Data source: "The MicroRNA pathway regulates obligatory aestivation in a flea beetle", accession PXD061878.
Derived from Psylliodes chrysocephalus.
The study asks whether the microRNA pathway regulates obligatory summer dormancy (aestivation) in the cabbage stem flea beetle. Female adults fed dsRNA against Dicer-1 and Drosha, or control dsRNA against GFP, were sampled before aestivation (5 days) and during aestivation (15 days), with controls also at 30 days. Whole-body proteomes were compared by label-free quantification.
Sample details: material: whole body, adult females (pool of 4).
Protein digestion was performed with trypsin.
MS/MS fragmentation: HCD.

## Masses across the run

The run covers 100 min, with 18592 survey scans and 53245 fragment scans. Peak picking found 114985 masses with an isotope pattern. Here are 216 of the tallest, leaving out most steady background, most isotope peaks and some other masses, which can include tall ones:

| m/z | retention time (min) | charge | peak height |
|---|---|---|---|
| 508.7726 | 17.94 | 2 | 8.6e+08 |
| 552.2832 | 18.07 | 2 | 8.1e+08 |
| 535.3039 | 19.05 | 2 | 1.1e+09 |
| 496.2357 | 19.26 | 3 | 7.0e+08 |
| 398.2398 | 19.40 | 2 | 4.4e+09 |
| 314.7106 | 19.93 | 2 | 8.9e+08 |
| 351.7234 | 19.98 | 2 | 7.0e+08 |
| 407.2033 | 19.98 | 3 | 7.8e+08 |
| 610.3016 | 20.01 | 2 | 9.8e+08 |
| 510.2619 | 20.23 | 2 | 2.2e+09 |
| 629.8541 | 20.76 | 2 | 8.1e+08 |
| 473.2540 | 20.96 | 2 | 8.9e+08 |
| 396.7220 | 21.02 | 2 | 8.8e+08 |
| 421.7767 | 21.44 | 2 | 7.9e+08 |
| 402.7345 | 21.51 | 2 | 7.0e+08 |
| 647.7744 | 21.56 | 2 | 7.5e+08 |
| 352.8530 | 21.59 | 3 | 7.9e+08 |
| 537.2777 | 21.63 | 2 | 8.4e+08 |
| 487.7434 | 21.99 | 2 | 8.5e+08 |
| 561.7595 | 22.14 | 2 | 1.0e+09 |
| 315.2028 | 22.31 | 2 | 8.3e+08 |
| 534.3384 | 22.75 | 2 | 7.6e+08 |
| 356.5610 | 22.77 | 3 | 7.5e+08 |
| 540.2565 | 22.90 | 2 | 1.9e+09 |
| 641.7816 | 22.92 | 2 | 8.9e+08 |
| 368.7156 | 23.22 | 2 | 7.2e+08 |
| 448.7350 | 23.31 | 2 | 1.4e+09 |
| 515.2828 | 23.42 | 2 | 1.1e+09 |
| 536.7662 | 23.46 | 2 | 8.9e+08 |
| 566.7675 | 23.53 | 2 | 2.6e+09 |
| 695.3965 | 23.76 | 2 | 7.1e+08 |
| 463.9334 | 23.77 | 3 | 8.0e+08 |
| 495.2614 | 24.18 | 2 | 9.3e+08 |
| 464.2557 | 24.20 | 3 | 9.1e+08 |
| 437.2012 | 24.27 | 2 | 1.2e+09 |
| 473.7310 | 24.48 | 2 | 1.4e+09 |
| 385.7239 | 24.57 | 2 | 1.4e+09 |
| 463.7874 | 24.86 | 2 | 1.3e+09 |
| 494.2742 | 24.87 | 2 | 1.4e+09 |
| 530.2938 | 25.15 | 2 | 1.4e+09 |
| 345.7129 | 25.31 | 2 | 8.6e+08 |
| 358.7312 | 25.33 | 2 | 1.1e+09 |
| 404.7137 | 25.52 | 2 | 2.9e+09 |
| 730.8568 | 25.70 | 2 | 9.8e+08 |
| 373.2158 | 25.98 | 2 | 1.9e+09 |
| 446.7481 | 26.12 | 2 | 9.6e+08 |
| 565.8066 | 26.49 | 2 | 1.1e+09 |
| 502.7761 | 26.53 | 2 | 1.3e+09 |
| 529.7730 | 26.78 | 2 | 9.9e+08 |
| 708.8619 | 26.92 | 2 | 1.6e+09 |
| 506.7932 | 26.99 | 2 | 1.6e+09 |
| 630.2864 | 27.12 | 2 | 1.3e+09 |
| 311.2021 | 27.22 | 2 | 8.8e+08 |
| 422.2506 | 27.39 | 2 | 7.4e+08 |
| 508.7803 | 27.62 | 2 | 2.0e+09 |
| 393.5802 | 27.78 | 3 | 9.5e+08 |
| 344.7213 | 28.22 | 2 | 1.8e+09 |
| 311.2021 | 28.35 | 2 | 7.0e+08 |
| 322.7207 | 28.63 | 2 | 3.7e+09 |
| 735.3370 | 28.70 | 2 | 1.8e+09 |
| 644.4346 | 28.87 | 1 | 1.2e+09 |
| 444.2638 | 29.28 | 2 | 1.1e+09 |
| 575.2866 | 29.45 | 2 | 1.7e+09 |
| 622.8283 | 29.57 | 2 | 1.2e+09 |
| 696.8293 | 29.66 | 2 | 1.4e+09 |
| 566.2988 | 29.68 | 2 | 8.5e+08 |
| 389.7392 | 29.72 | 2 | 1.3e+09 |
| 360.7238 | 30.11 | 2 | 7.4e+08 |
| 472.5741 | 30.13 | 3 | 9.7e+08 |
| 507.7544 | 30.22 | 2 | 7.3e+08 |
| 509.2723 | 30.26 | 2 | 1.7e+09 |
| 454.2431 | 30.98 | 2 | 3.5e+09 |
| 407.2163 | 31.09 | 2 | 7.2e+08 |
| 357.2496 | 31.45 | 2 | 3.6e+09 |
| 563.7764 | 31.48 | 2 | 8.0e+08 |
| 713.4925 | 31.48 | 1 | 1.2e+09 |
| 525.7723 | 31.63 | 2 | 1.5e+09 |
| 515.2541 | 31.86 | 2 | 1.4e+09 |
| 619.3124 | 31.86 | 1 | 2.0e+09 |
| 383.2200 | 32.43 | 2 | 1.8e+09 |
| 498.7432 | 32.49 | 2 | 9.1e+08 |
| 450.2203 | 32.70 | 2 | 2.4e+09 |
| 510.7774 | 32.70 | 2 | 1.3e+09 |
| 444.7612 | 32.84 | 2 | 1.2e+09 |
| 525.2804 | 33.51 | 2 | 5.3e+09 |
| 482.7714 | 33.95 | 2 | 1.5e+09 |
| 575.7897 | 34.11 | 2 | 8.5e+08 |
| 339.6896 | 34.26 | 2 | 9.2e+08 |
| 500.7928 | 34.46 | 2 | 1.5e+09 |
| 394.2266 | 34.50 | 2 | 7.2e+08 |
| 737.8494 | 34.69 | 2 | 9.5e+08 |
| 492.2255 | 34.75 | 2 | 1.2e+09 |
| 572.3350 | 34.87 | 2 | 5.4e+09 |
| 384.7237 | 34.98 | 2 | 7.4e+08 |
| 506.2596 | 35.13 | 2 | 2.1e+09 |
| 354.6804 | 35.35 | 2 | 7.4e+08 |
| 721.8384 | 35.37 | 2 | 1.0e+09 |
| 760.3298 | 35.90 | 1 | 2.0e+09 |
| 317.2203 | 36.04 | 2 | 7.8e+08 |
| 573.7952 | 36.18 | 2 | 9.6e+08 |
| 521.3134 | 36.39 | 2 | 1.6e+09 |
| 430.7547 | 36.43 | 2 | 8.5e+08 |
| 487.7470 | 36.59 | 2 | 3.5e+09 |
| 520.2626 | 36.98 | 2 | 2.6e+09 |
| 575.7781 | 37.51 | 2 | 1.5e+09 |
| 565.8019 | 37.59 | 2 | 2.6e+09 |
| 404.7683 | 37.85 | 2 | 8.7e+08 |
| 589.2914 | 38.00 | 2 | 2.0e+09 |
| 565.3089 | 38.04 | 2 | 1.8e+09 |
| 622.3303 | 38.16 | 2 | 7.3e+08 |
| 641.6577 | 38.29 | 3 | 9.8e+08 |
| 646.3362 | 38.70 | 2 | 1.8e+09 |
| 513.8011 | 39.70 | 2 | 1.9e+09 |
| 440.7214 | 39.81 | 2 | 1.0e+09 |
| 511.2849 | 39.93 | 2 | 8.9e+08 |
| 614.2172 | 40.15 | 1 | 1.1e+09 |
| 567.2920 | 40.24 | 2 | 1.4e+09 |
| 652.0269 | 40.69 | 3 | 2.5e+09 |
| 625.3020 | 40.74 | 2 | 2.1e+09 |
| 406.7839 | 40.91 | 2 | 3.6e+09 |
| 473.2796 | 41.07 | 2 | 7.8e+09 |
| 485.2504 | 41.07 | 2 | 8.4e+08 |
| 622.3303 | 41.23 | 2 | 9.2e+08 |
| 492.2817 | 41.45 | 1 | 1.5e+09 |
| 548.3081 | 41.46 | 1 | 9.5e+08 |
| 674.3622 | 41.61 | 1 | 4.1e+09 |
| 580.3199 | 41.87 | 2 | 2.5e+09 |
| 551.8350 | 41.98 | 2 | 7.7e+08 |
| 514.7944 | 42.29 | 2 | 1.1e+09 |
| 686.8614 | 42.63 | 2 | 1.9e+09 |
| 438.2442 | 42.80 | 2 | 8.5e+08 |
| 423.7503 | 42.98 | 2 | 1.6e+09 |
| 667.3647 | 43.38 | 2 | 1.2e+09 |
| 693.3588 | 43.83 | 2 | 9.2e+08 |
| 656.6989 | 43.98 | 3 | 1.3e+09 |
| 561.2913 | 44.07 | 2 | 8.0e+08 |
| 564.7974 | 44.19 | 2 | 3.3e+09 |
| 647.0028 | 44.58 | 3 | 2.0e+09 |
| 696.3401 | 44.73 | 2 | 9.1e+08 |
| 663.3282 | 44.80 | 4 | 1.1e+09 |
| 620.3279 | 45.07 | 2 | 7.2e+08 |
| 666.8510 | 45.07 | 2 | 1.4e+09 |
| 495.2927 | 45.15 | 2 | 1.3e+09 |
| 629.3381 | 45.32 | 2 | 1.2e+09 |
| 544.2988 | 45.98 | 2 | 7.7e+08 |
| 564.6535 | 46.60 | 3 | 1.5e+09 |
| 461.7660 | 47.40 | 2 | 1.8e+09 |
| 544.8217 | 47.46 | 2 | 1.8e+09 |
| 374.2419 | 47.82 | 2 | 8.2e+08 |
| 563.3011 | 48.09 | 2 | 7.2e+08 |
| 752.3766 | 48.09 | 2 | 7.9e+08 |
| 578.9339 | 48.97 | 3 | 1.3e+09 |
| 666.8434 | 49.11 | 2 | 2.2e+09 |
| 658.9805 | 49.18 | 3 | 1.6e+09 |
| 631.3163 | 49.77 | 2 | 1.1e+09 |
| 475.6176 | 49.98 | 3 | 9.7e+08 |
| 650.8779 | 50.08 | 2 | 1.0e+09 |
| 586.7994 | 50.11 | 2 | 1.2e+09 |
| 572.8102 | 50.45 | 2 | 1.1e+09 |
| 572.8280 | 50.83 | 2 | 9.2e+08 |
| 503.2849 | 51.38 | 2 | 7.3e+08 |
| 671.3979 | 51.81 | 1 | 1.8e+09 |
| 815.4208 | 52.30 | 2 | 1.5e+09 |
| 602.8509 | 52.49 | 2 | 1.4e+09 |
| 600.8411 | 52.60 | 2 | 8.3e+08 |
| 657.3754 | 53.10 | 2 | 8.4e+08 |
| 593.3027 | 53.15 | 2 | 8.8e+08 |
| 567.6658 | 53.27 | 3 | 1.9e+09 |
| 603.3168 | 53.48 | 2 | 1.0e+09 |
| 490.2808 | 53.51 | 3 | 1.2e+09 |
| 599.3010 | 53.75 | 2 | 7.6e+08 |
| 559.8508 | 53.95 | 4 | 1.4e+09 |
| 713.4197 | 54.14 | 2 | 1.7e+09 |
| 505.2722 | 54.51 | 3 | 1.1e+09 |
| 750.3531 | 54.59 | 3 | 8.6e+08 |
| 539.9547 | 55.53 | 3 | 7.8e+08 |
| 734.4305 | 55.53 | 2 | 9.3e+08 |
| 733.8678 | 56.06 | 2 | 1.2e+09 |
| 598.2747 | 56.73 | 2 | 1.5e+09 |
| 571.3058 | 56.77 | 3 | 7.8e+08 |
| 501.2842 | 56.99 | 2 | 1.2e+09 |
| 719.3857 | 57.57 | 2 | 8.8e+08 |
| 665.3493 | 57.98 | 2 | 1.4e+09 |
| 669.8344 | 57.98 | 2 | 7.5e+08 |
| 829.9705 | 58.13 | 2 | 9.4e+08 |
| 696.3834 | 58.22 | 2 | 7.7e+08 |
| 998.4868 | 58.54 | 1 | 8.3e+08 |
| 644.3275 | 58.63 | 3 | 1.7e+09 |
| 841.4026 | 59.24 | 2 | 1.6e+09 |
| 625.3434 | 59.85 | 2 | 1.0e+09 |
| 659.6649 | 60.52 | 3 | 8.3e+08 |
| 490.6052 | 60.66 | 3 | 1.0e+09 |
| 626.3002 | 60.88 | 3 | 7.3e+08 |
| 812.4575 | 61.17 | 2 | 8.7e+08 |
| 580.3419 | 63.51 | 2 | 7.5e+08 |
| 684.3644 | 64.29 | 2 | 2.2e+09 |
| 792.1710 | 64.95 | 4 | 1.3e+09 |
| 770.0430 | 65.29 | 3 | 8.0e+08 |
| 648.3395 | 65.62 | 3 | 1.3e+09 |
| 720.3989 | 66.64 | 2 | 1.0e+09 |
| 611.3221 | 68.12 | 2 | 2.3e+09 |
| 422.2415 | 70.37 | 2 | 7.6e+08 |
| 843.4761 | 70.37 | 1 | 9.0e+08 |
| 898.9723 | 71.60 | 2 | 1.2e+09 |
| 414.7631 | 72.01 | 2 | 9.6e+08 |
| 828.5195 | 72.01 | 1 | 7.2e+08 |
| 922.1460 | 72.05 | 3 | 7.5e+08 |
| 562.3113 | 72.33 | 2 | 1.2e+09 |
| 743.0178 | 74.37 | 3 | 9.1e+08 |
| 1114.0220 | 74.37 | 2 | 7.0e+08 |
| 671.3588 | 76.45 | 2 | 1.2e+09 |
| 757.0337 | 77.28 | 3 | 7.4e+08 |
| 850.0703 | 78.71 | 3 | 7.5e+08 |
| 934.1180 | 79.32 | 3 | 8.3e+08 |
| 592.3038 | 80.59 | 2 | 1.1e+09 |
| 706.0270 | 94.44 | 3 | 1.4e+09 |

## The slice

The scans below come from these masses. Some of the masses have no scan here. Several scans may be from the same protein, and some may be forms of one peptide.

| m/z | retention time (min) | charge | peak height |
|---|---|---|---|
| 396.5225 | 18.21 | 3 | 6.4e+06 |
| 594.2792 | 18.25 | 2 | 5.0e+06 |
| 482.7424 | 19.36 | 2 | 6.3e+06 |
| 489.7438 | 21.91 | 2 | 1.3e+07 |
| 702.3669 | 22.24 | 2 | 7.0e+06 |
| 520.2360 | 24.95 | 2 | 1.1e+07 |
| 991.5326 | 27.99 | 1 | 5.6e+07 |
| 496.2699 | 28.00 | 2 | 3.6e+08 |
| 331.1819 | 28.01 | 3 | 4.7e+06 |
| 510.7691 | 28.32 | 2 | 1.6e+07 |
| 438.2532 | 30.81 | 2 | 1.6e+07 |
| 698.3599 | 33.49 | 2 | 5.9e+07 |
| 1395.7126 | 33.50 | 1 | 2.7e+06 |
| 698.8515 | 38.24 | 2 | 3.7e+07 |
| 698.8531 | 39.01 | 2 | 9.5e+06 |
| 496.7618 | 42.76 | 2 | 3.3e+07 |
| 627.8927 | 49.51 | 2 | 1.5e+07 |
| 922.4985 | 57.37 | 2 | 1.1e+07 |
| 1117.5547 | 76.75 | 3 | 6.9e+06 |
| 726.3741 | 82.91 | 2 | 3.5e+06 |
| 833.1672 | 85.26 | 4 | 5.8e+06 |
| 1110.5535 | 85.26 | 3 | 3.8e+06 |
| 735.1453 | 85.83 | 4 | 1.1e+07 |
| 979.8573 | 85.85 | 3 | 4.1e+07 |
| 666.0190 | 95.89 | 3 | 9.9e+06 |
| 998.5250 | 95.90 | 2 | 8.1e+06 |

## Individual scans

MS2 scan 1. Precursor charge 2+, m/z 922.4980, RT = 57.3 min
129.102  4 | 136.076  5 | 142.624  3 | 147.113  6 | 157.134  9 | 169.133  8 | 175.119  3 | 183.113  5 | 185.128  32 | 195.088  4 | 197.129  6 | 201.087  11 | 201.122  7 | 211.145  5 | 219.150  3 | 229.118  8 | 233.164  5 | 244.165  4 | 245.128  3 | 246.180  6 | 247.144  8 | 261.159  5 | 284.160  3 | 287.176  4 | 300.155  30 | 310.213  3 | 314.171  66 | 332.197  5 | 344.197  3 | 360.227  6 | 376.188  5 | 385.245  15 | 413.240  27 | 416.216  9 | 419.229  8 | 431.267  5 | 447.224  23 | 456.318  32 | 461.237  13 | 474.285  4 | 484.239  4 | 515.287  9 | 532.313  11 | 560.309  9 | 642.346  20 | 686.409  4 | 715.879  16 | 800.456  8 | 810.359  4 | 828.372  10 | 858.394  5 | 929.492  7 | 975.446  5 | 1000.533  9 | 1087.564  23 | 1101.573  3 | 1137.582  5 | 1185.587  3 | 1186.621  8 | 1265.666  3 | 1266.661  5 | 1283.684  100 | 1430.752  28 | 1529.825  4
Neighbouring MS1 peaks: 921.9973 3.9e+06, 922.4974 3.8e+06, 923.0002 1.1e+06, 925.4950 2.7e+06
Ions assigned: 129.102 -> y1-H2O, 147.113 -> y1, 157.134 -> a2, 169.133 -> int PV-CO, 185.128 -> b2, 197.129 -> int PV, 201.087 -> int AE, 201.122 -> int EV-CO, 211.145 -> int PL, 219.150 -> int VF-CO, 229.118 -> int EV, 245.128 -> int FP, 246.180 -> y2, 247.144 -> int VF, 284.160 -> int PVS, 300.155 -> int AEV, 310.213 -> int PLV, 314.171 -> b3, 344.197 -> int VFP, 376.188 -> int EVF, 385.245 -> a4, 413.240 -> b4, 447.224 -> int AEVF, 456.318 -> y4, 484.239 -> int PVSAE, 532.313 -> a5, 560.309 -> b5, 642.346 -> y12^2, 686.409 -> y6, 715.879 -> y13^2, 800.456 -> y7, 929.492 -> y8, 1000.533 -> y9, 1087.564 -> y10, 1186.621 -> y11, 1265.666 -> y12-H2O, 1266.661 -> y12-NH3, 1283.684 -> y12, 1430.752 -> y13, 1529.825 -> y14
Peptide: IAEVFPVSAENTEPLVK at M+1
Confidence: high, 99%
Close rivals: n/a
Protein: T-complex protein 1 subunit epsilon (PSYICH_LOCUS14974, A0A9P0GH00)

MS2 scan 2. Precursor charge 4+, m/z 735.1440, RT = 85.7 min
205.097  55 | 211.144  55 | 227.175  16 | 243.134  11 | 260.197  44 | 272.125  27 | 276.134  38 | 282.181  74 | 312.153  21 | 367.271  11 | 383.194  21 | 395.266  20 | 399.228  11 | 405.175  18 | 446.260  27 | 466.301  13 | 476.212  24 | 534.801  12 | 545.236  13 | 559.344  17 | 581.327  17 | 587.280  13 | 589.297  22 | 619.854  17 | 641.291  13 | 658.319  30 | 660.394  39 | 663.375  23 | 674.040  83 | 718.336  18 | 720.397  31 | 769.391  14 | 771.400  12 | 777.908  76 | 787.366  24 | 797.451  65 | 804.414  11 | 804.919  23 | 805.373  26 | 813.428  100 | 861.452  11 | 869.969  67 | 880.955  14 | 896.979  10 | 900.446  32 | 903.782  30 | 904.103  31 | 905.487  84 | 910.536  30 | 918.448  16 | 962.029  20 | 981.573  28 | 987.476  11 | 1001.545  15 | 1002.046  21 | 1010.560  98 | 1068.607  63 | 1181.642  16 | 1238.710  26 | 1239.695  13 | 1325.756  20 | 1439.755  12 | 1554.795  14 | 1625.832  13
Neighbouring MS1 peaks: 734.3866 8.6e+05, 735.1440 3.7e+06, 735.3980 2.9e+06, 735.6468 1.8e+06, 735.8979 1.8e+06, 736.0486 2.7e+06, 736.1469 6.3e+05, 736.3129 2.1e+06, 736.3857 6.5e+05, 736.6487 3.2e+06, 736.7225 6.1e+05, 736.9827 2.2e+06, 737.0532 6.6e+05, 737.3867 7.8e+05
Ions assigned: 205.097 -> b2, 211.144 -> int IP, 243.134 -> int LE, 260.197 -> y2, 272.125 -> int AEA, 276.134 -> b3, 282.181 -> int PLA, 395.266 -> int IPLA, 399.228 -> y7^2, 405.175 -> b4, 446.260 -> y4, 466.301 -> int PLALA, 476.212 -> b5, 534.801 -> y10^2, 559.344 -> y5, 581.327 -> int PLALAD, 589.297 -> b6, 619.854 -> y12^2, 660.394 -> y6, 663.375 -> y13^2, 674.040 -> y20^3, 718.336 -> b7, 720.397 -> y14^2, 769.391 -> y15-NH3^2, 777.908 -> y15^2, 787.366 -> b8-H2O, 797.451 -> y7, 804.414 -> y16-H2O^2, 804.919 -> y16-NH3^2, 805.373 -> b8, 813.428 -> y16^2, 861.452 -> y17-NH3^2, 869.969 -> y17^2, 896.979 -> y18-NH3^2, 900.446 -> b9-H2O, 905.487 -> y18^2, 910.536 -> y8, 918.448 -> b9, 962.029 -> y19^2, 981.573 -> y9, 1001.545 -> y20-H2O^2, 1002.046 -> y20-NH3^2, 1010.560 -> y20^2, 1068.607 -> y10, 1238.710 -> y12
Peptide: GFAEALESIPLALADNSGLSAIHTLGEIK
Confidence: high, 99%
Close rivals: n/a
Protein: T-complex protein 1 subunit epsilon (PSYICH_LOCUS14974, A0A9P0GH00)

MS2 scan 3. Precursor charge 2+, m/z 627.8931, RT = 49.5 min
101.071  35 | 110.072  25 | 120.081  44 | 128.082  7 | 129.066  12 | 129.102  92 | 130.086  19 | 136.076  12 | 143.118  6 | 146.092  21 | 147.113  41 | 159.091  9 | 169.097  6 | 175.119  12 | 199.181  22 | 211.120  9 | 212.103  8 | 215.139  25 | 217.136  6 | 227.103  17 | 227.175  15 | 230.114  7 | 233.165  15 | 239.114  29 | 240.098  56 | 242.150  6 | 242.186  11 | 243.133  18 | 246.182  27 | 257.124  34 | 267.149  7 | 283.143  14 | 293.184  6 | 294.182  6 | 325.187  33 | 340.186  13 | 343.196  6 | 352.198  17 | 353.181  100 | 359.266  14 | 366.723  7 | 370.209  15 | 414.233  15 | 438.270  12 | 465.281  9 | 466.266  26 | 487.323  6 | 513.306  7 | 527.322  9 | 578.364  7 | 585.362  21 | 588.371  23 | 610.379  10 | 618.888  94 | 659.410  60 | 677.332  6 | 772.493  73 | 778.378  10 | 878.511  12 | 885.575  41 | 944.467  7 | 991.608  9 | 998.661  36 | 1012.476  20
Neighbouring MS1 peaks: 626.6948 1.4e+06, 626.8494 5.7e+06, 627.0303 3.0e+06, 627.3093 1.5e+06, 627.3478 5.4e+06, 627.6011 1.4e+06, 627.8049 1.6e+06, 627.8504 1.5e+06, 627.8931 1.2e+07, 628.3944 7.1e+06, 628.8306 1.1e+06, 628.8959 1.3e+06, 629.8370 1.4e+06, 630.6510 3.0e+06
Ions assigned: 101.071 -> a1, 129.102 -> y1-H2O, 130.086 -> y1-NH3, 147.113 -> y1, 199.181 -> int LL-CO, 212.103 -> int TQ-H2O, 227.175 -> int LL, 230.114 -> int TQ, 239.114 -> b2-H2O, 240.098 -> b2-NH3, 242.150 -> int QL, 246.182 -> y2, 257.124 -> b2, 325.187 -> int TQL-H2O, 343.196 -> int TQL, 352.198 -> b3-H2O, 353.181 -> b3-NH3, 359.266 -> y3, 370.209 -> b3, 414.233 -> int LATQ, 465.281 -> b4-H2O, 466.266 -> b4-NH3, 487.323 -> y4, 578.364 -> b5-H2O, 588.371 -> y5, 618.888 -> p-H2O^2, 659.410 -> y6, 772.493 -> y7, 878.511 -> b8-H2O, 885.575 -> y8, 998.661 -> y9
Peptide: QQLLLATQLVK
Confidence: high, 99%
Close rivals: n/a
Protein: T-complex protein 1 subunit epsilon (PSYICH_LOCUS14974, A0A9P0GH00)

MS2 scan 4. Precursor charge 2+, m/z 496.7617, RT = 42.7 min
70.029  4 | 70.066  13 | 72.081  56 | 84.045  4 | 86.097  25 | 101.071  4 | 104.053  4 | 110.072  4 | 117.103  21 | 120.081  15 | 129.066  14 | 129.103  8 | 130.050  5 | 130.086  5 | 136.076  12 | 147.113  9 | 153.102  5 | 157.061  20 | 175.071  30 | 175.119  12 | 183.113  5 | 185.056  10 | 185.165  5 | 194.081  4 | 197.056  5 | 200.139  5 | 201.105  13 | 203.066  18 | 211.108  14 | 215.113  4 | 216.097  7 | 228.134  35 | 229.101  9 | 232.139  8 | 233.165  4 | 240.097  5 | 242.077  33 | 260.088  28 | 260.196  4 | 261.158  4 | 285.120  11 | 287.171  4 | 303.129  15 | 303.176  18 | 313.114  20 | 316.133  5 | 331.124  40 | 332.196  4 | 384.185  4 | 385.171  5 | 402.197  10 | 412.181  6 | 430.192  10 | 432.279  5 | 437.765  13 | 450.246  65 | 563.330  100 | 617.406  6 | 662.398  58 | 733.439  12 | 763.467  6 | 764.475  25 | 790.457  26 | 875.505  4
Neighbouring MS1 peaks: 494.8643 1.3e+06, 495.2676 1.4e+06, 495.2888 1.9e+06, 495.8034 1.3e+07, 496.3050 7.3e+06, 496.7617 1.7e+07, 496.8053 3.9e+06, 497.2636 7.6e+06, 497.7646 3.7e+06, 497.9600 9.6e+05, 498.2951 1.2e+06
Ions assigned: 72.081 -> immonium V, 86.097 -> immonium L/I, 101.071 -> int GA-CO, 120.081 -> immonium F, 129.066 -> int GA, 175.071 -> a2, 175.119 -> y1, 185.056 -> b2-H2O, 203.066 -> b2, 215.113 -> y2-NH3, 216.097 -> int SGA, 228.134 -> int GAV, 232.139 -> y2, 233.165 -> int LF-CO, 242.077 -> b3-H2O, 260.088 -> b3, 261.158 -> int LF, 303.129 -> a4, 303.176 -> y3, 313.114 -> b4-H2O, 331.124 -> b4, 332.196 -> int LFA, 402.197 -> a5, 412.181 -> b5-H2O, 430.192 -> b5, 450.246 -> y4, 563.330 -> y5, 662.398 -> y6, 733.439 -> y7, 790.457 -> y8
Peptide: N(deam)SGAVLFAGR
Confidence: high, 99%
Close rivals: n/a
Protein: Serpin domain-containing protein (PSYICH_LOCUS5996, A0A9P0CN97)

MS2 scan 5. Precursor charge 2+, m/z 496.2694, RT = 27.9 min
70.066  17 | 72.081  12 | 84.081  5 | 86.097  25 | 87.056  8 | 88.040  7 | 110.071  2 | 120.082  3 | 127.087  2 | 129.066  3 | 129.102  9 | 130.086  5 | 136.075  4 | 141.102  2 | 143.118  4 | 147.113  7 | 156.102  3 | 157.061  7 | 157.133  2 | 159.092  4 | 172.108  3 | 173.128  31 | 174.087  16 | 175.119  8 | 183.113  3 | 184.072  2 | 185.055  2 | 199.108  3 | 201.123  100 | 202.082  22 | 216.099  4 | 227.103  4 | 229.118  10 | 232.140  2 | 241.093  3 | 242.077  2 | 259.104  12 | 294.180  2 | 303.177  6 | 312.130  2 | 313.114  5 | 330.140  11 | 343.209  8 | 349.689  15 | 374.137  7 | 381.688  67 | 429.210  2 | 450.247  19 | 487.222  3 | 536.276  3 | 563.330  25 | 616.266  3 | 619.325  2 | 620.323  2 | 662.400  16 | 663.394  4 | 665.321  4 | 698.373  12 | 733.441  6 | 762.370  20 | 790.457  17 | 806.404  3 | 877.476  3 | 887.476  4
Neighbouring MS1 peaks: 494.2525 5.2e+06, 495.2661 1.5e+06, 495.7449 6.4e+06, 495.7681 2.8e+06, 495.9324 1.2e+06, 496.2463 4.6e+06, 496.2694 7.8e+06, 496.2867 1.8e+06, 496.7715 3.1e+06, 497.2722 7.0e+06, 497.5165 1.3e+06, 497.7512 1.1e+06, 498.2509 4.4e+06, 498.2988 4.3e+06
Relative to scan 4, the neutral mass is about 0.98 Da lighter. Shared peaks include scan 4's y1, y2, y3, y4, y5, y6, y7 and y8. Moved by the same mass: that scan's b2 to 202.082, b3 to 259.104, b4 to 330.140, b5 to 429.210.
Ions assigned: 72.081 -> immonium V, 86.097 -> immonium L/I, 87.056 -> a1, 120.082 -> immonium F, 174.087 -> a2, 175.119 -> y1, 184.072 -> b2-H2O, 185.055 -> b2-NH3, 202.082 -> b2, 216.099 -> int SGA, 232.140 -> y2, 241.093 -> b3-H2O, 242.077 -> b3-NH3, 259.104 -> b3, 303.177 -> y3, 312.130 -> b4-H2O, 313.114 -> b4-NH3, 330.140 -> b4, 429.210 -> b5, 450.247 -> y4, 563.330 -> y5, 662.400 -> y6, 733.441 -> y7, 790.457 -> y8
Peptide: NSGAVLFAGR
Confidence: high, 99%
Close rivals: n/a
Protein: Serpin domain-containing protein (PSYICH_LOCUS5996, A0A9P0CN97)

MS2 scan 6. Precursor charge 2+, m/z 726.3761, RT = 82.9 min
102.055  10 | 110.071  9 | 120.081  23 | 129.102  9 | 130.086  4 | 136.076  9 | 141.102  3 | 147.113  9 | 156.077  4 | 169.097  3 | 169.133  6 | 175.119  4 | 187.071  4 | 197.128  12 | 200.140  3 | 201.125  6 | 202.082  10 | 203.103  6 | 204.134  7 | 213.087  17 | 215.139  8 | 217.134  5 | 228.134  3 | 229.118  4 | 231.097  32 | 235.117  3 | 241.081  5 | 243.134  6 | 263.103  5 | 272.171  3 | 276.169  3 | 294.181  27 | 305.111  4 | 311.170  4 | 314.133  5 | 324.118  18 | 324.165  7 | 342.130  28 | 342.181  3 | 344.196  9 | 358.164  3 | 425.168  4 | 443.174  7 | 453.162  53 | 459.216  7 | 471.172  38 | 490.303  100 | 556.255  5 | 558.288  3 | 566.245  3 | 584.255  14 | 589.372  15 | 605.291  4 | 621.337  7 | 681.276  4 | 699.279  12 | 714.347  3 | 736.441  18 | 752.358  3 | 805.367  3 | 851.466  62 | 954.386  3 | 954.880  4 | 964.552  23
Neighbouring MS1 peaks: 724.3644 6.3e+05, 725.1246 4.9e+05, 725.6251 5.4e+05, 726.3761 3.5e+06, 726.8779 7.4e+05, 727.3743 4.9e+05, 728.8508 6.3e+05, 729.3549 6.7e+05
Ions assigned: 102.055 -> immonium E, 120.081 -> immonium F, 129.102 -> y1-H2O, 130.086 -> y1-NH3, 147.113 -> y1, 169.133 -> int VP-CO, 197.128 -> int VP, 201.125 -> int ID-CO, 203.103 -> int ET-CO, 213.087 -> int ET-H2O, 215.139 -> int EI-CO, 229.118 -> int ID, 231.097 -> int ET, 241.081 -> b2-NH3, 243.134 -> int EI, 263.103 -> int DF, 276.169 -> y2-H2O, 294.181 -> y2, 342.130 -> b3-NH3, 344.196 -> int FVP, 471.172 -> b4-NH3, 490.303 -> y4, 584.255 -> b5-NH3, 589.372 -> y5, 699.279 -> b6-NH3, 736.441 -> y6, 851.466 -> y7, 964.552 -> y8
Peptide: QETEIDFVPVFK
Confidence: high, 99%
Close rivals: n/a
Protein: Serpin domain-containing protein (PSYICH_LOCUS5996, A0A9P0CN97)

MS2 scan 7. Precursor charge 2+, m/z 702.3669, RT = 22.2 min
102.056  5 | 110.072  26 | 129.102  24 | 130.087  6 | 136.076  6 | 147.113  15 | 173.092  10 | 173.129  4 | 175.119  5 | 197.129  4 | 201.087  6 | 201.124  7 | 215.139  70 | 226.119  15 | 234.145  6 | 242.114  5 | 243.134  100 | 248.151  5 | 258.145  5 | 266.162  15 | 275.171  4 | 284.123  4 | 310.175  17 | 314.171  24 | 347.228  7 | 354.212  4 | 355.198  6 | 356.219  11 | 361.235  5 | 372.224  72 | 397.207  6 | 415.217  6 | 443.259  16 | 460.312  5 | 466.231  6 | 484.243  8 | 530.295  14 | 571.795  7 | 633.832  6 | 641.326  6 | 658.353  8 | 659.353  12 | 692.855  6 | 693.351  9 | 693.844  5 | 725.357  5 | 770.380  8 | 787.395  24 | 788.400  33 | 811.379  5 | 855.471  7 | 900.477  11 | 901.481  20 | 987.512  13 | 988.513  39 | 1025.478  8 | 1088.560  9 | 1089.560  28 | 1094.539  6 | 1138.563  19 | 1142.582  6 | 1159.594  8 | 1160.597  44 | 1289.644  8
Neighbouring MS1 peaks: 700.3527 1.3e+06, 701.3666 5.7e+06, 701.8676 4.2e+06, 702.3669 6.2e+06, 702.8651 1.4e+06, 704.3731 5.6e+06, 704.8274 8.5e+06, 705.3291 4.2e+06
Ions assigned: 102.056 -> immonium E, 110.072 -> immonium H, 129.102 -> y1-H2O, 130.087 -> y1-NH3, 136.076 -> immonium Y, 147.113 -> y1, 248.151 -> b2-H2O, 266.162 -> b2, 310.175 -> y2, 361.235 -> b3-H2O, 633.832 -> y11^2, 693.351 -> p-H2O^2, 693.844 -> p-NH3^2, 811.379 -> y7, 1025.478 -> y9, 1094.539 -> b10, 1138.563 -> y10
Peptide: HKLDVASVEDYK
Confidence: fairly high, 90%
Close rivals: n/a
Protein: T-complex protein 1 subunit epsilon (PSYICH_LOCUS14974, A0A9P0GH00)

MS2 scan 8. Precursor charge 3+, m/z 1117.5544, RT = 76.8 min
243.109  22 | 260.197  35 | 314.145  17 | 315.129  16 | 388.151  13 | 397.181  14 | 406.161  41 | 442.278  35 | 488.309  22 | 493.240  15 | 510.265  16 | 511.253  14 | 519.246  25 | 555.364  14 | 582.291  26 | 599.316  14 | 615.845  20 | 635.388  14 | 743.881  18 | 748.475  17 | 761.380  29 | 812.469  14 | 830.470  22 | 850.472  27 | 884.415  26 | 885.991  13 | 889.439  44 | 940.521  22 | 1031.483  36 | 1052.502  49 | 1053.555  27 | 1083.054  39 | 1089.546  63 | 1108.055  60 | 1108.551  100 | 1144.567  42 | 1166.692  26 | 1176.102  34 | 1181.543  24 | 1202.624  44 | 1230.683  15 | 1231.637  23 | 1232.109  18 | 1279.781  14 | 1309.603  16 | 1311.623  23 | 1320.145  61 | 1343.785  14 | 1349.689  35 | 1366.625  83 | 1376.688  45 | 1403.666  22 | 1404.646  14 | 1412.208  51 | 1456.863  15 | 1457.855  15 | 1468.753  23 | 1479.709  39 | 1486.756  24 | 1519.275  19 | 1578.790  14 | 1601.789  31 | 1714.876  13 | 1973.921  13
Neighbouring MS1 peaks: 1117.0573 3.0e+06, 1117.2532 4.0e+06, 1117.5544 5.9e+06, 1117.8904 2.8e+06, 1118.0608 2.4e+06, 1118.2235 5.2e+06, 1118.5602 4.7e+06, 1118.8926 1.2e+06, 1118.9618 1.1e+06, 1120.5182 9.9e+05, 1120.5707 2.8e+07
Ions assigned: 243.109 -> b3, 314.145 -> b4, 315.129 -> int EAN, 397.181 -> b5-H2O, 442.278 -> y4, 510.265 -> b6-H2O, 511.253 -> b6-NH3, 555.364 -> y5, 582.291 -> b7-NH3, 599.316 -> b7, 812.469 -> y7, 940.521 -> y8, 1083.054 -> y19^2, 1166.692 -> y10, 1176.102 -> y20^2, 1279.781 -> y11, 1311.623 -> y22-NH3^2, 1320.145 -> y22^2, 1376.688 -> y23^2, 1412.208 -> y24^2, 1468.753 -> y25^2, 1519.275 -> y26^2
Peptide: NAGATLAIC(cam)QWGFDDEANHLLLQQELPAVR
Confidence: fairly high, 90%
Close rivals: n/a
Protein: T-complex protein 1 subunit epsilon (PSYICH_LOCUS14974, A0A9P0GH00)
Probable co-eluting peptide: ILGTHIIGPAAGELINEAVLGQEYGASAEDIAR/3 at m/z 1116.92, with 635.388 -> b6, 748.475 -> b7, 761.380 -> y7, 889.439 -> y9, 1052.502 -> y10, 1181.543 -> y11, 1230.683 -> b13, 1309.603 -> y12, 1366.625 -> y13, 1456.863 -> b15, 1479.709 -> y14, 1578.790 -> y15

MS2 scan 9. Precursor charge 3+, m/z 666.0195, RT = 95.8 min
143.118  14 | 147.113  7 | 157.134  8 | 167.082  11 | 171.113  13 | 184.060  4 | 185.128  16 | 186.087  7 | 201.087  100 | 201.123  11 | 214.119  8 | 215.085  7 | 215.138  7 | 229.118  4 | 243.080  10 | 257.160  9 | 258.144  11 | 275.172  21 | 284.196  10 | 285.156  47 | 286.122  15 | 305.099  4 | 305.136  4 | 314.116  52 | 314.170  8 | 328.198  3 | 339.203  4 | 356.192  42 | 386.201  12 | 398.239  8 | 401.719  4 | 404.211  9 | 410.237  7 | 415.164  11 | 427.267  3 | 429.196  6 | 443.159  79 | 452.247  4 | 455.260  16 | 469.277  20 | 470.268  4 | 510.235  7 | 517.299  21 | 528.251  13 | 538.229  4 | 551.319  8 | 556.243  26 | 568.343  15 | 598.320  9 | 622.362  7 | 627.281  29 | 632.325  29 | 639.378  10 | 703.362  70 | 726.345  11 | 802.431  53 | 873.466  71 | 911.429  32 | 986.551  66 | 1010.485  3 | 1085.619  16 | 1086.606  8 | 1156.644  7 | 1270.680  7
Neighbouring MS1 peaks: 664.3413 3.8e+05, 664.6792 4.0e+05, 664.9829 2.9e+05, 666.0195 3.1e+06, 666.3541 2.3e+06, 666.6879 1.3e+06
Ions assigned: 143.118 -> int AV-CO, 147.113 -> y1, 157.134 -> int IA-CO, 171.113 -> int AV, 185.128 -> int IA, 186.087 -> int NA, 201.087 -> int AE, 201.123 -> int DL-CO, 214.119 -> int VN, 215.085 -> a2, 229.118 -> int DL, 243.080 -> b2, 257.160 -> y2-H2O, 258.144 -> y2-NH3, 275.172 -> y2, 284.196 -> int IAV, 285.156 -> int AVN, 286.122 -> a3, 314.116 -> b3, 314.170 -> int AEI, 356.192 -> int AVNA, 386.201 -> y3-H2O, 398.239 -> int IAVN, 401.719 -> y7^2, 404.211 -> y3, 415.164 -> a4, 429.196 -> int ADLE, 443.159 -> b4, 517.299 -> y4, 528.251 -> a5, 538.229 -> b5-H2O, 556.243 -> b5, 627.281 -> b6, 632.325 -> y5, 703.362 -> y6, 726.345 -> b7, 802.431 -> y7, 873.466 -> y8, 911.429 -> b9, 986.551 -> y9, 1085.619 -> y10
Peptide: (pyro)-QMAEIAVNAVLAVADLEQK
Confidence: high, 99%
Close rivals: n/a
Protein: T-complex protein 1 subunit epsilon (PSYICH_LOCUS14974, A0A9P0GH00)

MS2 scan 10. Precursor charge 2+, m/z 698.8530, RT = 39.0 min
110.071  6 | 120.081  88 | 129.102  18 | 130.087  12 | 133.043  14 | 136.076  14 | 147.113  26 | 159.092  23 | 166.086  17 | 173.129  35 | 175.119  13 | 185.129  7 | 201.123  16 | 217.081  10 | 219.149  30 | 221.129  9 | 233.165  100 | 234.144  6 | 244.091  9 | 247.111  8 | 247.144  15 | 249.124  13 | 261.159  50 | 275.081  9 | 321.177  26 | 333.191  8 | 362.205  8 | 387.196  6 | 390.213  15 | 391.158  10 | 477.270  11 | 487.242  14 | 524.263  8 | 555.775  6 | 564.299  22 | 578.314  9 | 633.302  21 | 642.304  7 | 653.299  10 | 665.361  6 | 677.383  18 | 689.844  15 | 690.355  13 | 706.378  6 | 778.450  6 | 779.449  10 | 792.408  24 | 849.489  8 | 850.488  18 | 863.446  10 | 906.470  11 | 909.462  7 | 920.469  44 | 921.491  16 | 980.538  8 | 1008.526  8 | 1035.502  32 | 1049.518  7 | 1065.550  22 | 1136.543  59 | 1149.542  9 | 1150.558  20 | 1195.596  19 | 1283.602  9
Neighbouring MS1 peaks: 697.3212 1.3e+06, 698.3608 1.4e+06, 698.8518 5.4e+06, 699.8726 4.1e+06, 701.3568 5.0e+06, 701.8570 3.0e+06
Ions assigned: 120.081 -> immonium F, 129.102 -> y1-H2O, 130.087 -> y1-NH3, 147.113 -> y1, 173.129 -> int LS-CO, 201.123 -> int LS, 217.081 -> int TN(deam), 221.129 -> int FT-CO, 233.165 -> a2, 234.144 -> y2, 244.091 -> int N(deam)GA, 249.124 -> int FT, 261.159 -> b2, 321.177 -> y3, 362.205 -> b3, 477.270 -> y5, 564.299 -> y6, 633.302 -> y13-H2O^2, 642.304 -> y13^2, 677.383 -> y7, 689.844 -> p-H2O^2, 792.408 -> y8, 863.446 -> y9, 920.469 -> y10, 1035.502 -> y11, 1136.543 -> y12, 1283.602 -> y13
Peptide: IFTN(deam)GADLSGVSSK
Confidence: high, 99%
Close rivals: n/a
Protein: Serpin domain-containing protein (PSYICH_LOCUS5996, A0A9P0CN97)

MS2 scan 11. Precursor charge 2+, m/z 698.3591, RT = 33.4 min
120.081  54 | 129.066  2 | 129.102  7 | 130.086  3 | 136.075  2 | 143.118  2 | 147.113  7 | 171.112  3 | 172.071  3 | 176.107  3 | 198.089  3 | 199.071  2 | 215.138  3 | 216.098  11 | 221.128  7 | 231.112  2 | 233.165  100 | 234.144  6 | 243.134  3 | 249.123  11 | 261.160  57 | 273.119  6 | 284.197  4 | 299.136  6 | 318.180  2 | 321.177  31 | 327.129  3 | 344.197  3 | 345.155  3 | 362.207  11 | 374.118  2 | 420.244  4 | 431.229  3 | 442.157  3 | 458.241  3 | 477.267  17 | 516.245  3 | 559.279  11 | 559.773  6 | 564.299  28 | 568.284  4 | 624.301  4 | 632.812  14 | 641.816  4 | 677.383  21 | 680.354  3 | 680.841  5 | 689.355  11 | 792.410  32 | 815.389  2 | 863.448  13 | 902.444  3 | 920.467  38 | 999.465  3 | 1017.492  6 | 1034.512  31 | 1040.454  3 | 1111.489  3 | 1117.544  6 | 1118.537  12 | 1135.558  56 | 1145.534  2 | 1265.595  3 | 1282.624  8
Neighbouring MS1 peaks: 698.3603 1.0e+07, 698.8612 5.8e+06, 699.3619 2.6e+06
Against scan 10, the neutral mass is about 0.99 Da lighter. Shared peaks include scan 10's y2, y3, y5, y6, y7, y8, y9 and y10. Shifted by that mass, divided by the ion's charge: scan 10's y11 to 1034.512, y12 to 1135.558, y13 to 1282.624, y13^2 to 641.816.
Ions assigned: 120.081 -> immonium F, 129.066 -> int GA, 129.102 -> y1-H2O, 130.086 -> y1-NH3, 147.113 -> y1, 172.071 -> int NG, 198.089 -> int TN-H2O, 216.098 -> int TN, 221.128 -> int FT-CO, 231.112 -> int FT-H2O, 233.165 -> a2, 234.144 -> y2, 249.123 -> int FT, 261.160 -> b2, 273.119 -> int TNG, 321.177 -> y3, 344.197 -> b3-H2O, 362.207 -> b3, 420.244 -> y4, 458.241 -> b4-H2O, 477.267 -> y5, 516.245 -> b5-NH3, 559.279 -> y12-H2O^2, 559.773 -> y12-NH3^2, 564.299 -> y6, 568.284 -> y12^2, 632.812 -> y13-H2O^2, 641.816 -> y13^2, 677.383 -> y7, 689.355 -> p-H2O^2, 792.410 -> y8, 815.389 -> b8-NH3, 863.448 -> y9, 920.467 -> y10, 1017.492 -> y11-NH3, 1034.512 -> y11, 1117.544 -> y12-H2O, 1118.537 -> y12-NH3, 1135.558 -> y12, 1265.595 -> y13-NH3, 1282.624 -> y13
Peptide: IFTNGADLSGVSSK
Confidence: high, 99%
Close rivals: n/a
Protein: Serpin domain-containing protein (PSYICH_LOCUS5996, A0A9P0CN97)

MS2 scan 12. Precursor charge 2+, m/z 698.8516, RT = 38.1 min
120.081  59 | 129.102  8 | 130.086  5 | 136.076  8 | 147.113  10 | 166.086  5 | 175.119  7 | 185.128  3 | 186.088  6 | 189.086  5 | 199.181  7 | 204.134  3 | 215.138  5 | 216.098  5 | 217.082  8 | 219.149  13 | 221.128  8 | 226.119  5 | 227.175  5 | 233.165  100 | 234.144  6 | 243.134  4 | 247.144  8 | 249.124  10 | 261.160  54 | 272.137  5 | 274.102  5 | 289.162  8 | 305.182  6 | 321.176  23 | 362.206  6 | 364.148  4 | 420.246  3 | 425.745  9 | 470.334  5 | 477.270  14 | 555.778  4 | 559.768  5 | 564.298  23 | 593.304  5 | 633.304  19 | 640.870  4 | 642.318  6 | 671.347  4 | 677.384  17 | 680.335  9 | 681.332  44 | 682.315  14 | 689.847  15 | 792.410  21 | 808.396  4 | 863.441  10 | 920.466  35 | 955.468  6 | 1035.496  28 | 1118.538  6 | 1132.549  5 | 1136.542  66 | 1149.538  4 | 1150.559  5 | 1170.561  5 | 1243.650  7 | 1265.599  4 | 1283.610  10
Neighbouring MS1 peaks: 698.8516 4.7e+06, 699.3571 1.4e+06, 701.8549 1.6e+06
Same precursor as scan 10. Recurring here: scan 10's y6, y7, y8, y9, y10, y11, y12 and y13.
Ions assigned: 120.081 -> immonium F, 129.102 -> y1-H2O, 130.086 -> y1-NH3, 147.113 -> y1, 189.086 -> int TN(deam)-CO, 217.082 -> int TN(deam), 221.128 -> int FT-CO, 233.165 -> a2, 234.144 -> y2, 249.124 -> int FT, 261.160 -> b2, 274.102 -> int TN(deam)G, 321.176 -> y3, 362.206 -> b3, 364.148 -> int FTN(deam), 420.246 -> y4, 477.270 -> y5, 559.768 -> y12-H2O^2, 564.298 -> y6, 633.304 -> y13-H2O^2, 677.384 -> y7, 689.847 -> p-H2O^2, 792.410 -> y8, 863.441 -> y9, 920.466 -> y10, 1035.496 -> y11, 1118.538 -> y12-H2O, 1136.542 -> y12, 1265.599 -> y13-H2O, 1283.610 -> y13
Peptide: IFTN(deam)GADLSGVSSK
Confidence: high, 99%
Close rivals: n/a
Protein: Serpin domain-containing protein (PSYICH_LOCUS5996, A0A9P0CN97)

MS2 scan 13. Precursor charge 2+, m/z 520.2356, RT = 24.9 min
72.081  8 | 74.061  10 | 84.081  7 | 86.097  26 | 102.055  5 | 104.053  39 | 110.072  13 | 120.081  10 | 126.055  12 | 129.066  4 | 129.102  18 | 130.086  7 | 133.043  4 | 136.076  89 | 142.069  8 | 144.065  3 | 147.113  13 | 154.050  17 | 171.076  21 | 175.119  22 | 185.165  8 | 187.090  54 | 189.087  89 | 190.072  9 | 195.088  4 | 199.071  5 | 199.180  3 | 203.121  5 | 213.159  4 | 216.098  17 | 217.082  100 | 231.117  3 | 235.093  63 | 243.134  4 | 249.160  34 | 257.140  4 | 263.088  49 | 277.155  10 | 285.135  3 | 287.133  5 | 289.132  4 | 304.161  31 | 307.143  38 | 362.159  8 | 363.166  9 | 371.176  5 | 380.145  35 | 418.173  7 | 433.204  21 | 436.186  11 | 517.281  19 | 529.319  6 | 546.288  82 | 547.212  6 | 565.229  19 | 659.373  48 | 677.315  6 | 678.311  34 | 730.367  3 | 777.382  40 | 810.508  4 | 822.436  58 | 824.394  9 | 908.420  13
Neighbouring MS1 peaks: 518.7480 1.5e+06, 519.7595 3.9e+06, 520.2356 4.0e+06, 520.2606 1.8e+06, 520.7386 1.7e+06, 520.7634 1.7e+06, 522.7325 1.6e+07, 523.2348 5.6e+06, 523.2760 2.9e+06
Ions assigned: 72.081 -> immonium V, 84.081 -> immonium K-NH3, 86.097 -> immonium L/I, 102.055 -> immonium E, 104.053 -> immonium M, 129.102 -> y1-H2O, 130.086 -> y1-NH3, 133.043 -> immonium C(cam), 147.113 -> y1, 235.093 -> a2, 263.088 -> b2, 289.132 -> y2-H2O, 307.143 -> y2, 362.159 -> b3, 418.173 -> y3-H2O, 436.186 -> y3, 547.212 -> y4-H2O, 565.229 -> y4, 678.311 -> y5, 777.382 -> y6, 908.420 -> y7
Peptide: MMVIEEC(cam)K
Confidence: high, 99%
Close rivals: n/a
Protein: T-complex protein 1 subunit epsilon (PSYICH_LOCUS14974, A0A9P0GH00)
Probable co-eluting peptide: SEYIIEER/2 at m/z 519.76, with 175.119 -> y1, 217.082 -> b2, 304.161 -> y2, 380.145 -> b3, 433.204 -> y3, 546.288 -> y4, 659.373 -> y5, 822.436 -> y6

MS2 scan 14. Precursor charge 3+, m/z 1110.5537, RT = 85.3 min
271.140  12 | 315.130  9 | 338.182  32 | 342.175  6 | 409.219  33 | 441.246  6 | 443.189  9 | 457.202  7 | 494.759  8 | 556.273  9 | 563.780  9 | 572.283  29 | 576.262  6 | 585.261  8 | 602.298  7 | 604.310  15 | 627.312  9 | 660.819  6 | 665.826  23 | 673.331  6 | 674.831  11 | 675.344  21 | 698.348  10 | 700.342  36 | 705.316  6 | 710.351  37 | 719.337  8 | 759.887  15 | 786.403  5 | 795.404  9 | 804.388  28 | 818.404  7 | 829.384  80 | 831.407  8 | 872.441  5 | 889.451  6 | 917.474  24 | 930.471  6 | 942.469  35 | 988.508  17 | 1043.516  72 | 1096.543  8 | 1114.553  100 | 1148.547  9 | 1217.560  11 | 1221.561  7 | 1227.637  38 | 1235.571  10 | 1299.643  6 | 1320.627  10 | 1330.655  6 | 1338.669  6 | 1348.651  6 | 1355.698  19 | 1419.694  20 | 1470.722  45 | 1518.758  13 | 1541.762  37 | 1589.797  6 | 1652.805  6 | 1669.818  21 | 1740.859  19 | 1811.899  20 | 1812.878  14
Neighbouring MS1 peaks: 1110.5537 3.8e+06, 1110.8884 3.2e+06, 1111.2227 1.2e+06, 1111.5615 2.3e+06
Ions assigned: 271.140 -> int AAQ, 315.130 -> int QAD, 338.182 -> y2, 342.175 -> int AAQA, 409.219 -> y3, 443.189 -> int QADQ, 572.283 -> y4, 604.310 -> b7, 675.344 -> b8, 700.342 -> y5, 804.388 -> b9, 829.384 -> y6, 917.474 -> b10, 942.469 -> y7, 988.508 -> b11, 1043.516 -> y8, 1096.543 -> y9-H2O, 1114.553 -> y9, 1148.547 -> b12, 1217.560 -> b13-H2O, 1227.637 -> y10, 1235.571 -> b13, 1330.655 -> b14-H2O, 1338.669 -> y11-NH3, 1348.651 -> b14, 1355.698 -> y11, 1419.694 -> b15, 1470.722 -> y12, 1518.758 -> b16, 1541.762 -> y13, 1589.797 -> b17, 1652.805 -> y14-NH3, 1669.818 -> y14, 1740.859 -> y15, 1811.899 -> y16
Peptide: VVYGGGAAEIAC(cam)SLAVAAQADQLATLEQYAYR
Confidence: high, 99%
Close rivals: n/a
Protein: T-complex protein 1 subunit epsilon (PSYICH_LOCUS14974, A0A9P0GH00)

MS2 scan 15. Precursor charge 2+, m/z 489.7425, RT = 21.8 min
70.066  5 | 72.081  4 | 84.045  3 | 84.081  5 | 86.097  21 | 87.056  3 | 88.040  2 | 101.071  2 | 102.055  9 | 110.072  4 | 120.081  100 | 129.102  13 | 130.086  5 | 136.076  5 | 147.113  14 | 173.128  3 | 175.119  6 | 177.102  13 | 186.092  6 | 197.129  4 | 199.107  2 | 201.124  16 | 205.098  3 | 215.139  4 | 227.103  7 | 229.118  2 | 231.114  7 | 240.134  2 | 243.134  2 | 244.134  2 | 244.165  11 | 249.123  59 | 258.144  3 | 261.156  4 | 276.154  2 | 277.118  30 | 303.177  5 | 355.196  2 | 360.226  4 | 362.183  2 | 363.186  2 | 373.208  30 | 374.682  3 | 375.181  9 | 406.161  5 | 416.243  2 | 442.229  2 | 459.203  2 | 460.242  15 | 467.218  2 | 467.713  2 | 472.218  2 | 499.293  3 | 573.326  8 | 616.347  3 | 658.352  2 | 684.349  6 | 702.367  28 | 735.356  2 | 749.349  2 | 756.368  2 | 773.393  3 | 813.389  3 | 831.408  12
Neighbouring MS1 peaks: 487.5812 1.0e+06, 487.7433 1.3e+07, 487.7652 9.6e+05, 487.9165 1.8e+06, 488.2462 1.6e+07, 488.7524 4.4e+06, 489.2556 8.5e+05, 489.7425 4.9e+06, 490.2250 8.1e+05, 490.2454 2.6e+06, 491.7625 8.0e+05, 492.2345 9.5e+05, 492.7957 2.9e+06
Ions assigned: 70.066 -> immonium P, 84.045 -> immonium E-H2O, 84.081 -> immonium K-NH3, 86.097 -> immonium L/I, 102.055 -> immonium E, 120.081 -> immonium F, 129.102 -> y1-H2O, 130.086 -> y1-NH3, 147.113 -> y1, 173.128 -> int LS-CO, 199.107 -> int PE-CO, 201.124 -> int LS, 215.139 -> int EL-CO, 227.103 -> int PE, 243.134 -> int EL, 249.123 -> a2, 258.144 -> y2-H2O, 276.154 -> y2, 277.118 -> b2, 355.196 -> y3-H2O, 373.208 -> y3, 406.161 -> b3, 442.229 -> y4-H2O, 460.242 -> y4, 573.326 -> y5, 702.367 -> y6, 831.408 -> y7
Peptide: FEELSPEK
Confidence: high, 99%
Close rivals: n/a
Protein: T-complex protein 1 subunit epsilon (PSYICH_LOCUS14974, A0A9P0GH00)

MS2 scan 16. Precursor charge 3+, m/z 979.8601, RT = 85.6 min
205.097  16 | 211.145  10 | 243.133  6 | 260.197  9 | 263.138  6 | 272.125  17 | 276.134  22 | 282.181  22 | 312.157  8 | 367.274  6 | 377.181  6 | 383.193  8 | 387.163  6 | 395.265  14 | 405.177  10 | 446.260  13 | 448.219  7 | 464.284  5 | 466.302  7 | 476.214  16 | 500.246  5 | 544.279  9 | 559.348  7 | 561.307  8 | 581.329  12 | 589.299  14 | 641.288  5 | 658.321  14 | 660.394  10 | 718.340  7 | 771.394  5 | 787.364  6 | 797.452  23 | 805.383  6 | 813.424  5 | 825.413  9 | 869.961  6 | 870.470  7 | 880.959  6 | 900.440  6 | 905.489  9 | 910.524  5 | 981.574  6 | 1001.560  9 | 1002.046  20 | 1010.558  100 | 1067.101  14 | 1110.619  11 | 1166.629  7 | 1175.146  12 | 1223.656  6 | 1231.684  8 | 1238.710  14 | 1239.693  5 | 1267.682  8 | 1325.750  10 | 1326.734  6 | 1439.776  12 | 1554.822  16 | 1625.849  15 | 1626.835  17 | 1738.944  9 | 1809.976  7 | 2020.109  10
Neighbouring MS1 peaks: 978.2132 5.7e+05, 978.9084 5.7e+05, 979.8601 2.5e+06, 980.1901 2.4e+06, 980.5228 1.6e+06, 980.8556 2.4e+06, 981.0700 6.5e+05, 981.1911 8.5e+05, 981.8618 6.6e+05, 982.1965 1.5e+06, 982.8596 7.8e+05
The same neutral mass as scan 2, in a different charge state and at about the same time. Recurring here: scan 2's y5, y6, y7, y9, y12, y16^2, y18^2 and y20^2.
Ions assigned: 205.097 -> b2, 211.145 -> int IP, 243.133 -> int LE, 260.197 -> y2, 272.125 -> int AEA, 276.134 -> b3, 282.181 -> int PLA, 377.181 -> a4, 387.163 -> b4-H2O, 395.265 -> int IPLA, 405.177 -> b4, 446.260 -> y4, 448.219 -> a5, 466.302 -> int PLALA, 476.214 -> b5, 559.348 -> y5, 561.307 -> a6, 581.329 -> int PLALAD, 589.299 -> b6, 660.394 -> y6, 718.340 -> b7, 787.364 -> b8-H2O, 797.452 -> y7, 813.424 -> y16^2, 900.440 -> b9-H2O, 905.489 -> y18^2, 981.574 -> y9, 1001.560 -> y20-H2O^2, 1002.046 -> y20-NH3^2, 1010.558 -> y20^2, 1067.101 -> y21^2, 1110.619 -> y22^2, 1166.629 -> y23-NH3^2, 1175.146 -> y23^2, 1231.684 -> y24^2, 1238.710 -> y12, 1325.750 -> y13, 1439.776 -> y14, 1554.822 -> y15, 1625.849 -> y16, 1738.944 -> y17, 1809.976 -> y18, 2020.109 -> y20
Peptide: GFAEALESIPLALADNSGLSAIHTLGEIK
Confidence: high, 99%
Close rivals: n/a
Protein: T-complex protein 1 subunit epsilon (PSYICH_LOCUS14974, A0A9P0GH00)

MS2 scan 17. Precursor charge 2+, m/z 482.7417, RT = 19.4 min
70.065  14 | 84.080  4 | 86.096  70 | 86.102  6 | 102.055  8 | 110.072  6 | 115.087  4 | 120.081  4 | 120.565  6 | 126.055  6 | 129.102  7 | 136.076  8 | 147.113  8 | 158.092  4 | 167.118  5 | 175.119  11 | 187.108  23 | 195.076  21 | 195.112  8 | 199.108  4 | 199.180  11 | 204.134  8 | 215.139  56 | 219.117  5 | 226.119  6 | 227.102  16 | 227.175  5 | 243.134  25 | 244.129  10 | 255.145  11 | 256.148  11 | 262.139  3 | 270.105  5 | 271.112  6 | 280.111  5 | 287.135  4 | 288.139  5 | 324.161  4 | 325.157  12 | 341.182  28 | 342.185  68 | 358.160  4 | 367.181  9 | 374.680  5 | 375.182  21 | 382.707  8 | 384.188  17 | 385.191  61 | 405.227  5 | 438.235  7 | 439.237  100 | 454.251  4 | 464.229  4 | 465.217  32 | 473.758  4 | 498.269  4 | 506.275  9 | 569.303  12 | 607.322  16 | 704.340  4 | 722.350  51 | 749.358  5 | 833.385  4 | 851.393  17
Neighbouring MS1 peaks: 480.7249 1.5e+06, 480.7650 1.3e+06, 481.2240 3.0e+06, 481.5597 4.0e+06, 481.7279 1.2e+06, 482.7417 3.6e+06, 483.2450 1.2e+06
Ions assigned: 86.096 -> immonium L/I, 102.055 -> immonium E, 158.092 -> y1-NH3, 175.119 -> y1, 215.139 -> a2, 243.134 -> b2, 358.160 -> b3, 405.227 -> y3, 506.275 -> y4, 607.322 -> y5, 704.340 -> y6-H2O, 722.350 -> y6, 833.385 -> y7-H2O, 851.393 -> y7
Peptide: LEDTTMVR
Confidence: high, 99%
Close rivals: n/a
Protein: T-complex protein 1 subunit epsilon (PSYICH_LOCUS14974, A0A9P0GH00)

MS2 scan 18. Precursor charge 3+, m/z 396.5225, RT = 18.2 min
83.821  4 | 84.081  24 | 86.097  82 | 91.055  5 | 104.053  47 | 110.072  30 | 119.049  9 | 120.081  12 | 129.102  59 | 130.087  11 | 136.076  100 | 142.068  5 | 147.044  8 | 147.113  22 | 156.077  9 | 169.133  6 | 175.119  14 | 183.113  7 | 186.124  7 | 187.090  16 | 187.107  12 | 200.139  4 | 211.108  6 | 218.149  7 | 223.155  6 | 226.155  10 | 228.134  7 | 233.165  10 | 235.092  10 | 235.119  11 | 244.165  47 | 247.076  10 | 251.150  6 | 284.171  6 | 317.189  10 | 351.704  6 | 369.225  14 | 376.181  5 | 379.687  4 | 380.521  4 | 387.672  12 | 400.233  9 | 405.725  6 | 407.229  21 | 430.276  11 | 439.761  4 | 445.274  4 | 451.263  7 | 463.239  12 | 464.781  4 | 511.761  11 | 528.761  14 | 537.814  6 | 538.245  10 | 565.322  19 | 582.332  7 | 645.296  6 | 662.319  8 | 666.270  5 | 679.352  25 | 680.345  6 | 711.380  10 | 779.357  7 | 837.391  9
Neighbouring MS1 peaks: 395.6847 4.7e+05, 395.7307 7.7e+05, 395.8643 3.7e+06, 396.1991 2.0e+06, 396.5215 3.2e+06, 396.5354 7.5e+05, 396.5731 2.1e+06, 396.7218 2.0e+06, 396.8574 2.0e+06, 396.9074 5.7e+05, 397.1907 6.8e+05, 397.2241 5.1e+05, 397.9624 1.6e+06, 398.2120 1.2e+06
Ions assigned: 84.081 -> immonium K-NH3, 104.053 -> immonium M, 110.072 -> immonium H, 129.102 -> y1-H2O, 130.087 -> y1-NH3, 147.113 -> y1, 200.139 -> y2-H2O, 218.149 -> y2, 235.092 -> a2, 405.725 -> y7^2, 445.274 -> y4, 463.239 -> y8^2, 528.761 -> y9^2, 582.332 -> y5, 711.380 -> y6
Peptide: MMDVEHQVAK
Confidence: high, 99%
Close rivals: n/a
Protein: T-complex protein 1 subunit epsilon (PSYICH_LOCUS14974, A0A9P0GH00)
Probable co-eluting peptide: YGKDDSLYPK/3 at m/z 395.87, with 244.165 -> y2, 407.229 -> y3, 666.270 -> b6, 779.357 -> b7, 837.391 -> y7

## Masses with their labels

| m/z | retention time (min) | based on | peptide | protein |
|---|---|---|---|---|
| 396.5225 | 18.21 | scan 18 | MMDVEHQVAK | T-complex protein 1 subunit epsilon (A0A9P0GH00) |
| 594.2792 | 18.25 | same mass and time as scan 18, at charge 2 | MMDVEHQVAK | T-complex protein 1 subunit epsilon (A0A9P0GH00) |
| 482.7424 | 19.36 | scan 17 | LEDTTMVR | T-complex protein 1 subunit epsilon (A0A9P0GH00) |
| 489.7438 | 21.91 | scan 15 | FEELSPEK | T-complex protein 1 subunit epsilon (A0A9P0GH00) |
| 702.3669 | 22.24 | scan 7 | HKLDVASVEDYK | T-complex protein 1 subunit epsilon (A0A9P0GH00) |
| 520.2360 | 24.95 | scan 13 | MMVIEEC(cam)K | T-complex protein 1 subunit epsilon (A0A9P0GH00) |
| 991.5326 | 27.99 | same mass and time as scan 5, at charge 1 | NSGAVLFAGR | Serpin domain-containing protein (A0A9P0CN97) |
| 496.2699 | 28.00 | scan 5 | NSGAVLFAGR | Serpin domain-containing protein (A0A9P0CN97) |
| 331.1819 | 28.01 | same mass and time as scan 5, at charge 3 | NSGAVLFAGR | Serpin domain-containing protein (A0A9P0CN97) |
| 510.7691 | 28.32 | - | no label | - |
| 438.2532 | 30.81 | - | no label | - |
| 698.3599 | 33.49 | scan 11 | IFTNGADLSGVSSK | Serpin domain-containing protein (A0A9P0CN97) |
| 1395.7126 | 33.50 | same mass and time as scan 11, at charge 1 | IFTNGADLSGVSSK | Serpin domain-containing protein (A0A9P0CN97) |
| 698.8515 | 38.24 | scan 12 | IFTN(deam)GADLSGVSSK | Serpin domain-containing protein (A0A9P0CN97) |
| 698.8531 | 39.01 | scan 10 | IFTN(deam)GADLSGVSSK | Serpin domain-containing protein (A0A9P0CN97) |
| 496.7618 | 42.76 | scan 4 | N(deam)SGAVLFAGR | Serpin domain-containing protein (A0A9P0CN97) |
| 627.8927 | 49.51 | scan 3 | QQLLLATQLVK | T-complex protein 1 subunit epsilon (A0A9P0GH00) |
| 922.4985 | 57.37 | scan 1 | IAEVFPVSAENTEPLVK at M+1 | T-complex protein 1 subunit epsilon (A0A9P0GH00) |
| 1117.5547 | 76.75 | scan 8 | NAGATLAIC(cam)QWGFDDEANHLLLQQELPAVR | T-complex protein 1 subunit epsilon (A0A9P0GH00) |
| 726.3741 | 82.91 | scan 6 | QETEIDFVPVFK | Serpin domain-containing protein (A0A9P0CN97) |
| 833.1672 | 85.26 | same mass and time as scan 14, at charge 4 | VVYGGGAAEIAC(cam)SLAVAAQADQLATLEQYAYR | T-complex protein 1 subunit epsilon (A0A9P0GH00) |
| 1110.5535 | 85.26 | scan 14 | VVYGGGAAEIAC(cam)SLAVAAQADQLATLEQYAYR | T-complex protein 1 subunit epsilon (A0A9P0GH00) |
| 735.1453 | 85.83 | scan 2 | GFAEALESIPLALADNSGLSAIHTLGEIK | T-complex protein 1 subunit epsilon (A0A9P0GH00) |
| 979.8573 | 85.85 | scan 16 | GFAEALESIPLALADNSGLSAIHTLGEIK | T-complex protein 1 subunit epsilon (A0A9P0GH00) |
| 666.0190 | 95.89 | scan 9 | (pyro)-QMAEIAVNAVLAVADLEQK | T-complex protein 1 subunit epsilon (A0A9P0GH00) |
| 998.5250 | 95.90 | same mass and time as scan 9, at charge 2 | (pyro)-QMAEIAVNAVLAVADLEQK | T-complex protein 1 subunit epsilon (A0A9P0GH00) |

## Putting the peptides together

- Scans 1, 2, 3, 7, 8, 9, 13, 14, 15, 16, 17 and 18: 11 peptides of T-complex protein 1 subunit epsilon (PSYICH_LOCUS14974, A0A9P0GH00). These scans cover residues 81-90, 152-168, 185-203, 220-227, 265-276, 295-324, 346-353, 372-379, 419-479 and 516-526 of its 540 residues.
- Scans 4, 5, 6, 10, 11 and 12: 3 peptides of Serpin domain-containing protein (PSYICH_LOCUS5996, A0A9P0CN97). These scans cover residues 289-300, 307-320 and 377-386 of its 389 residues.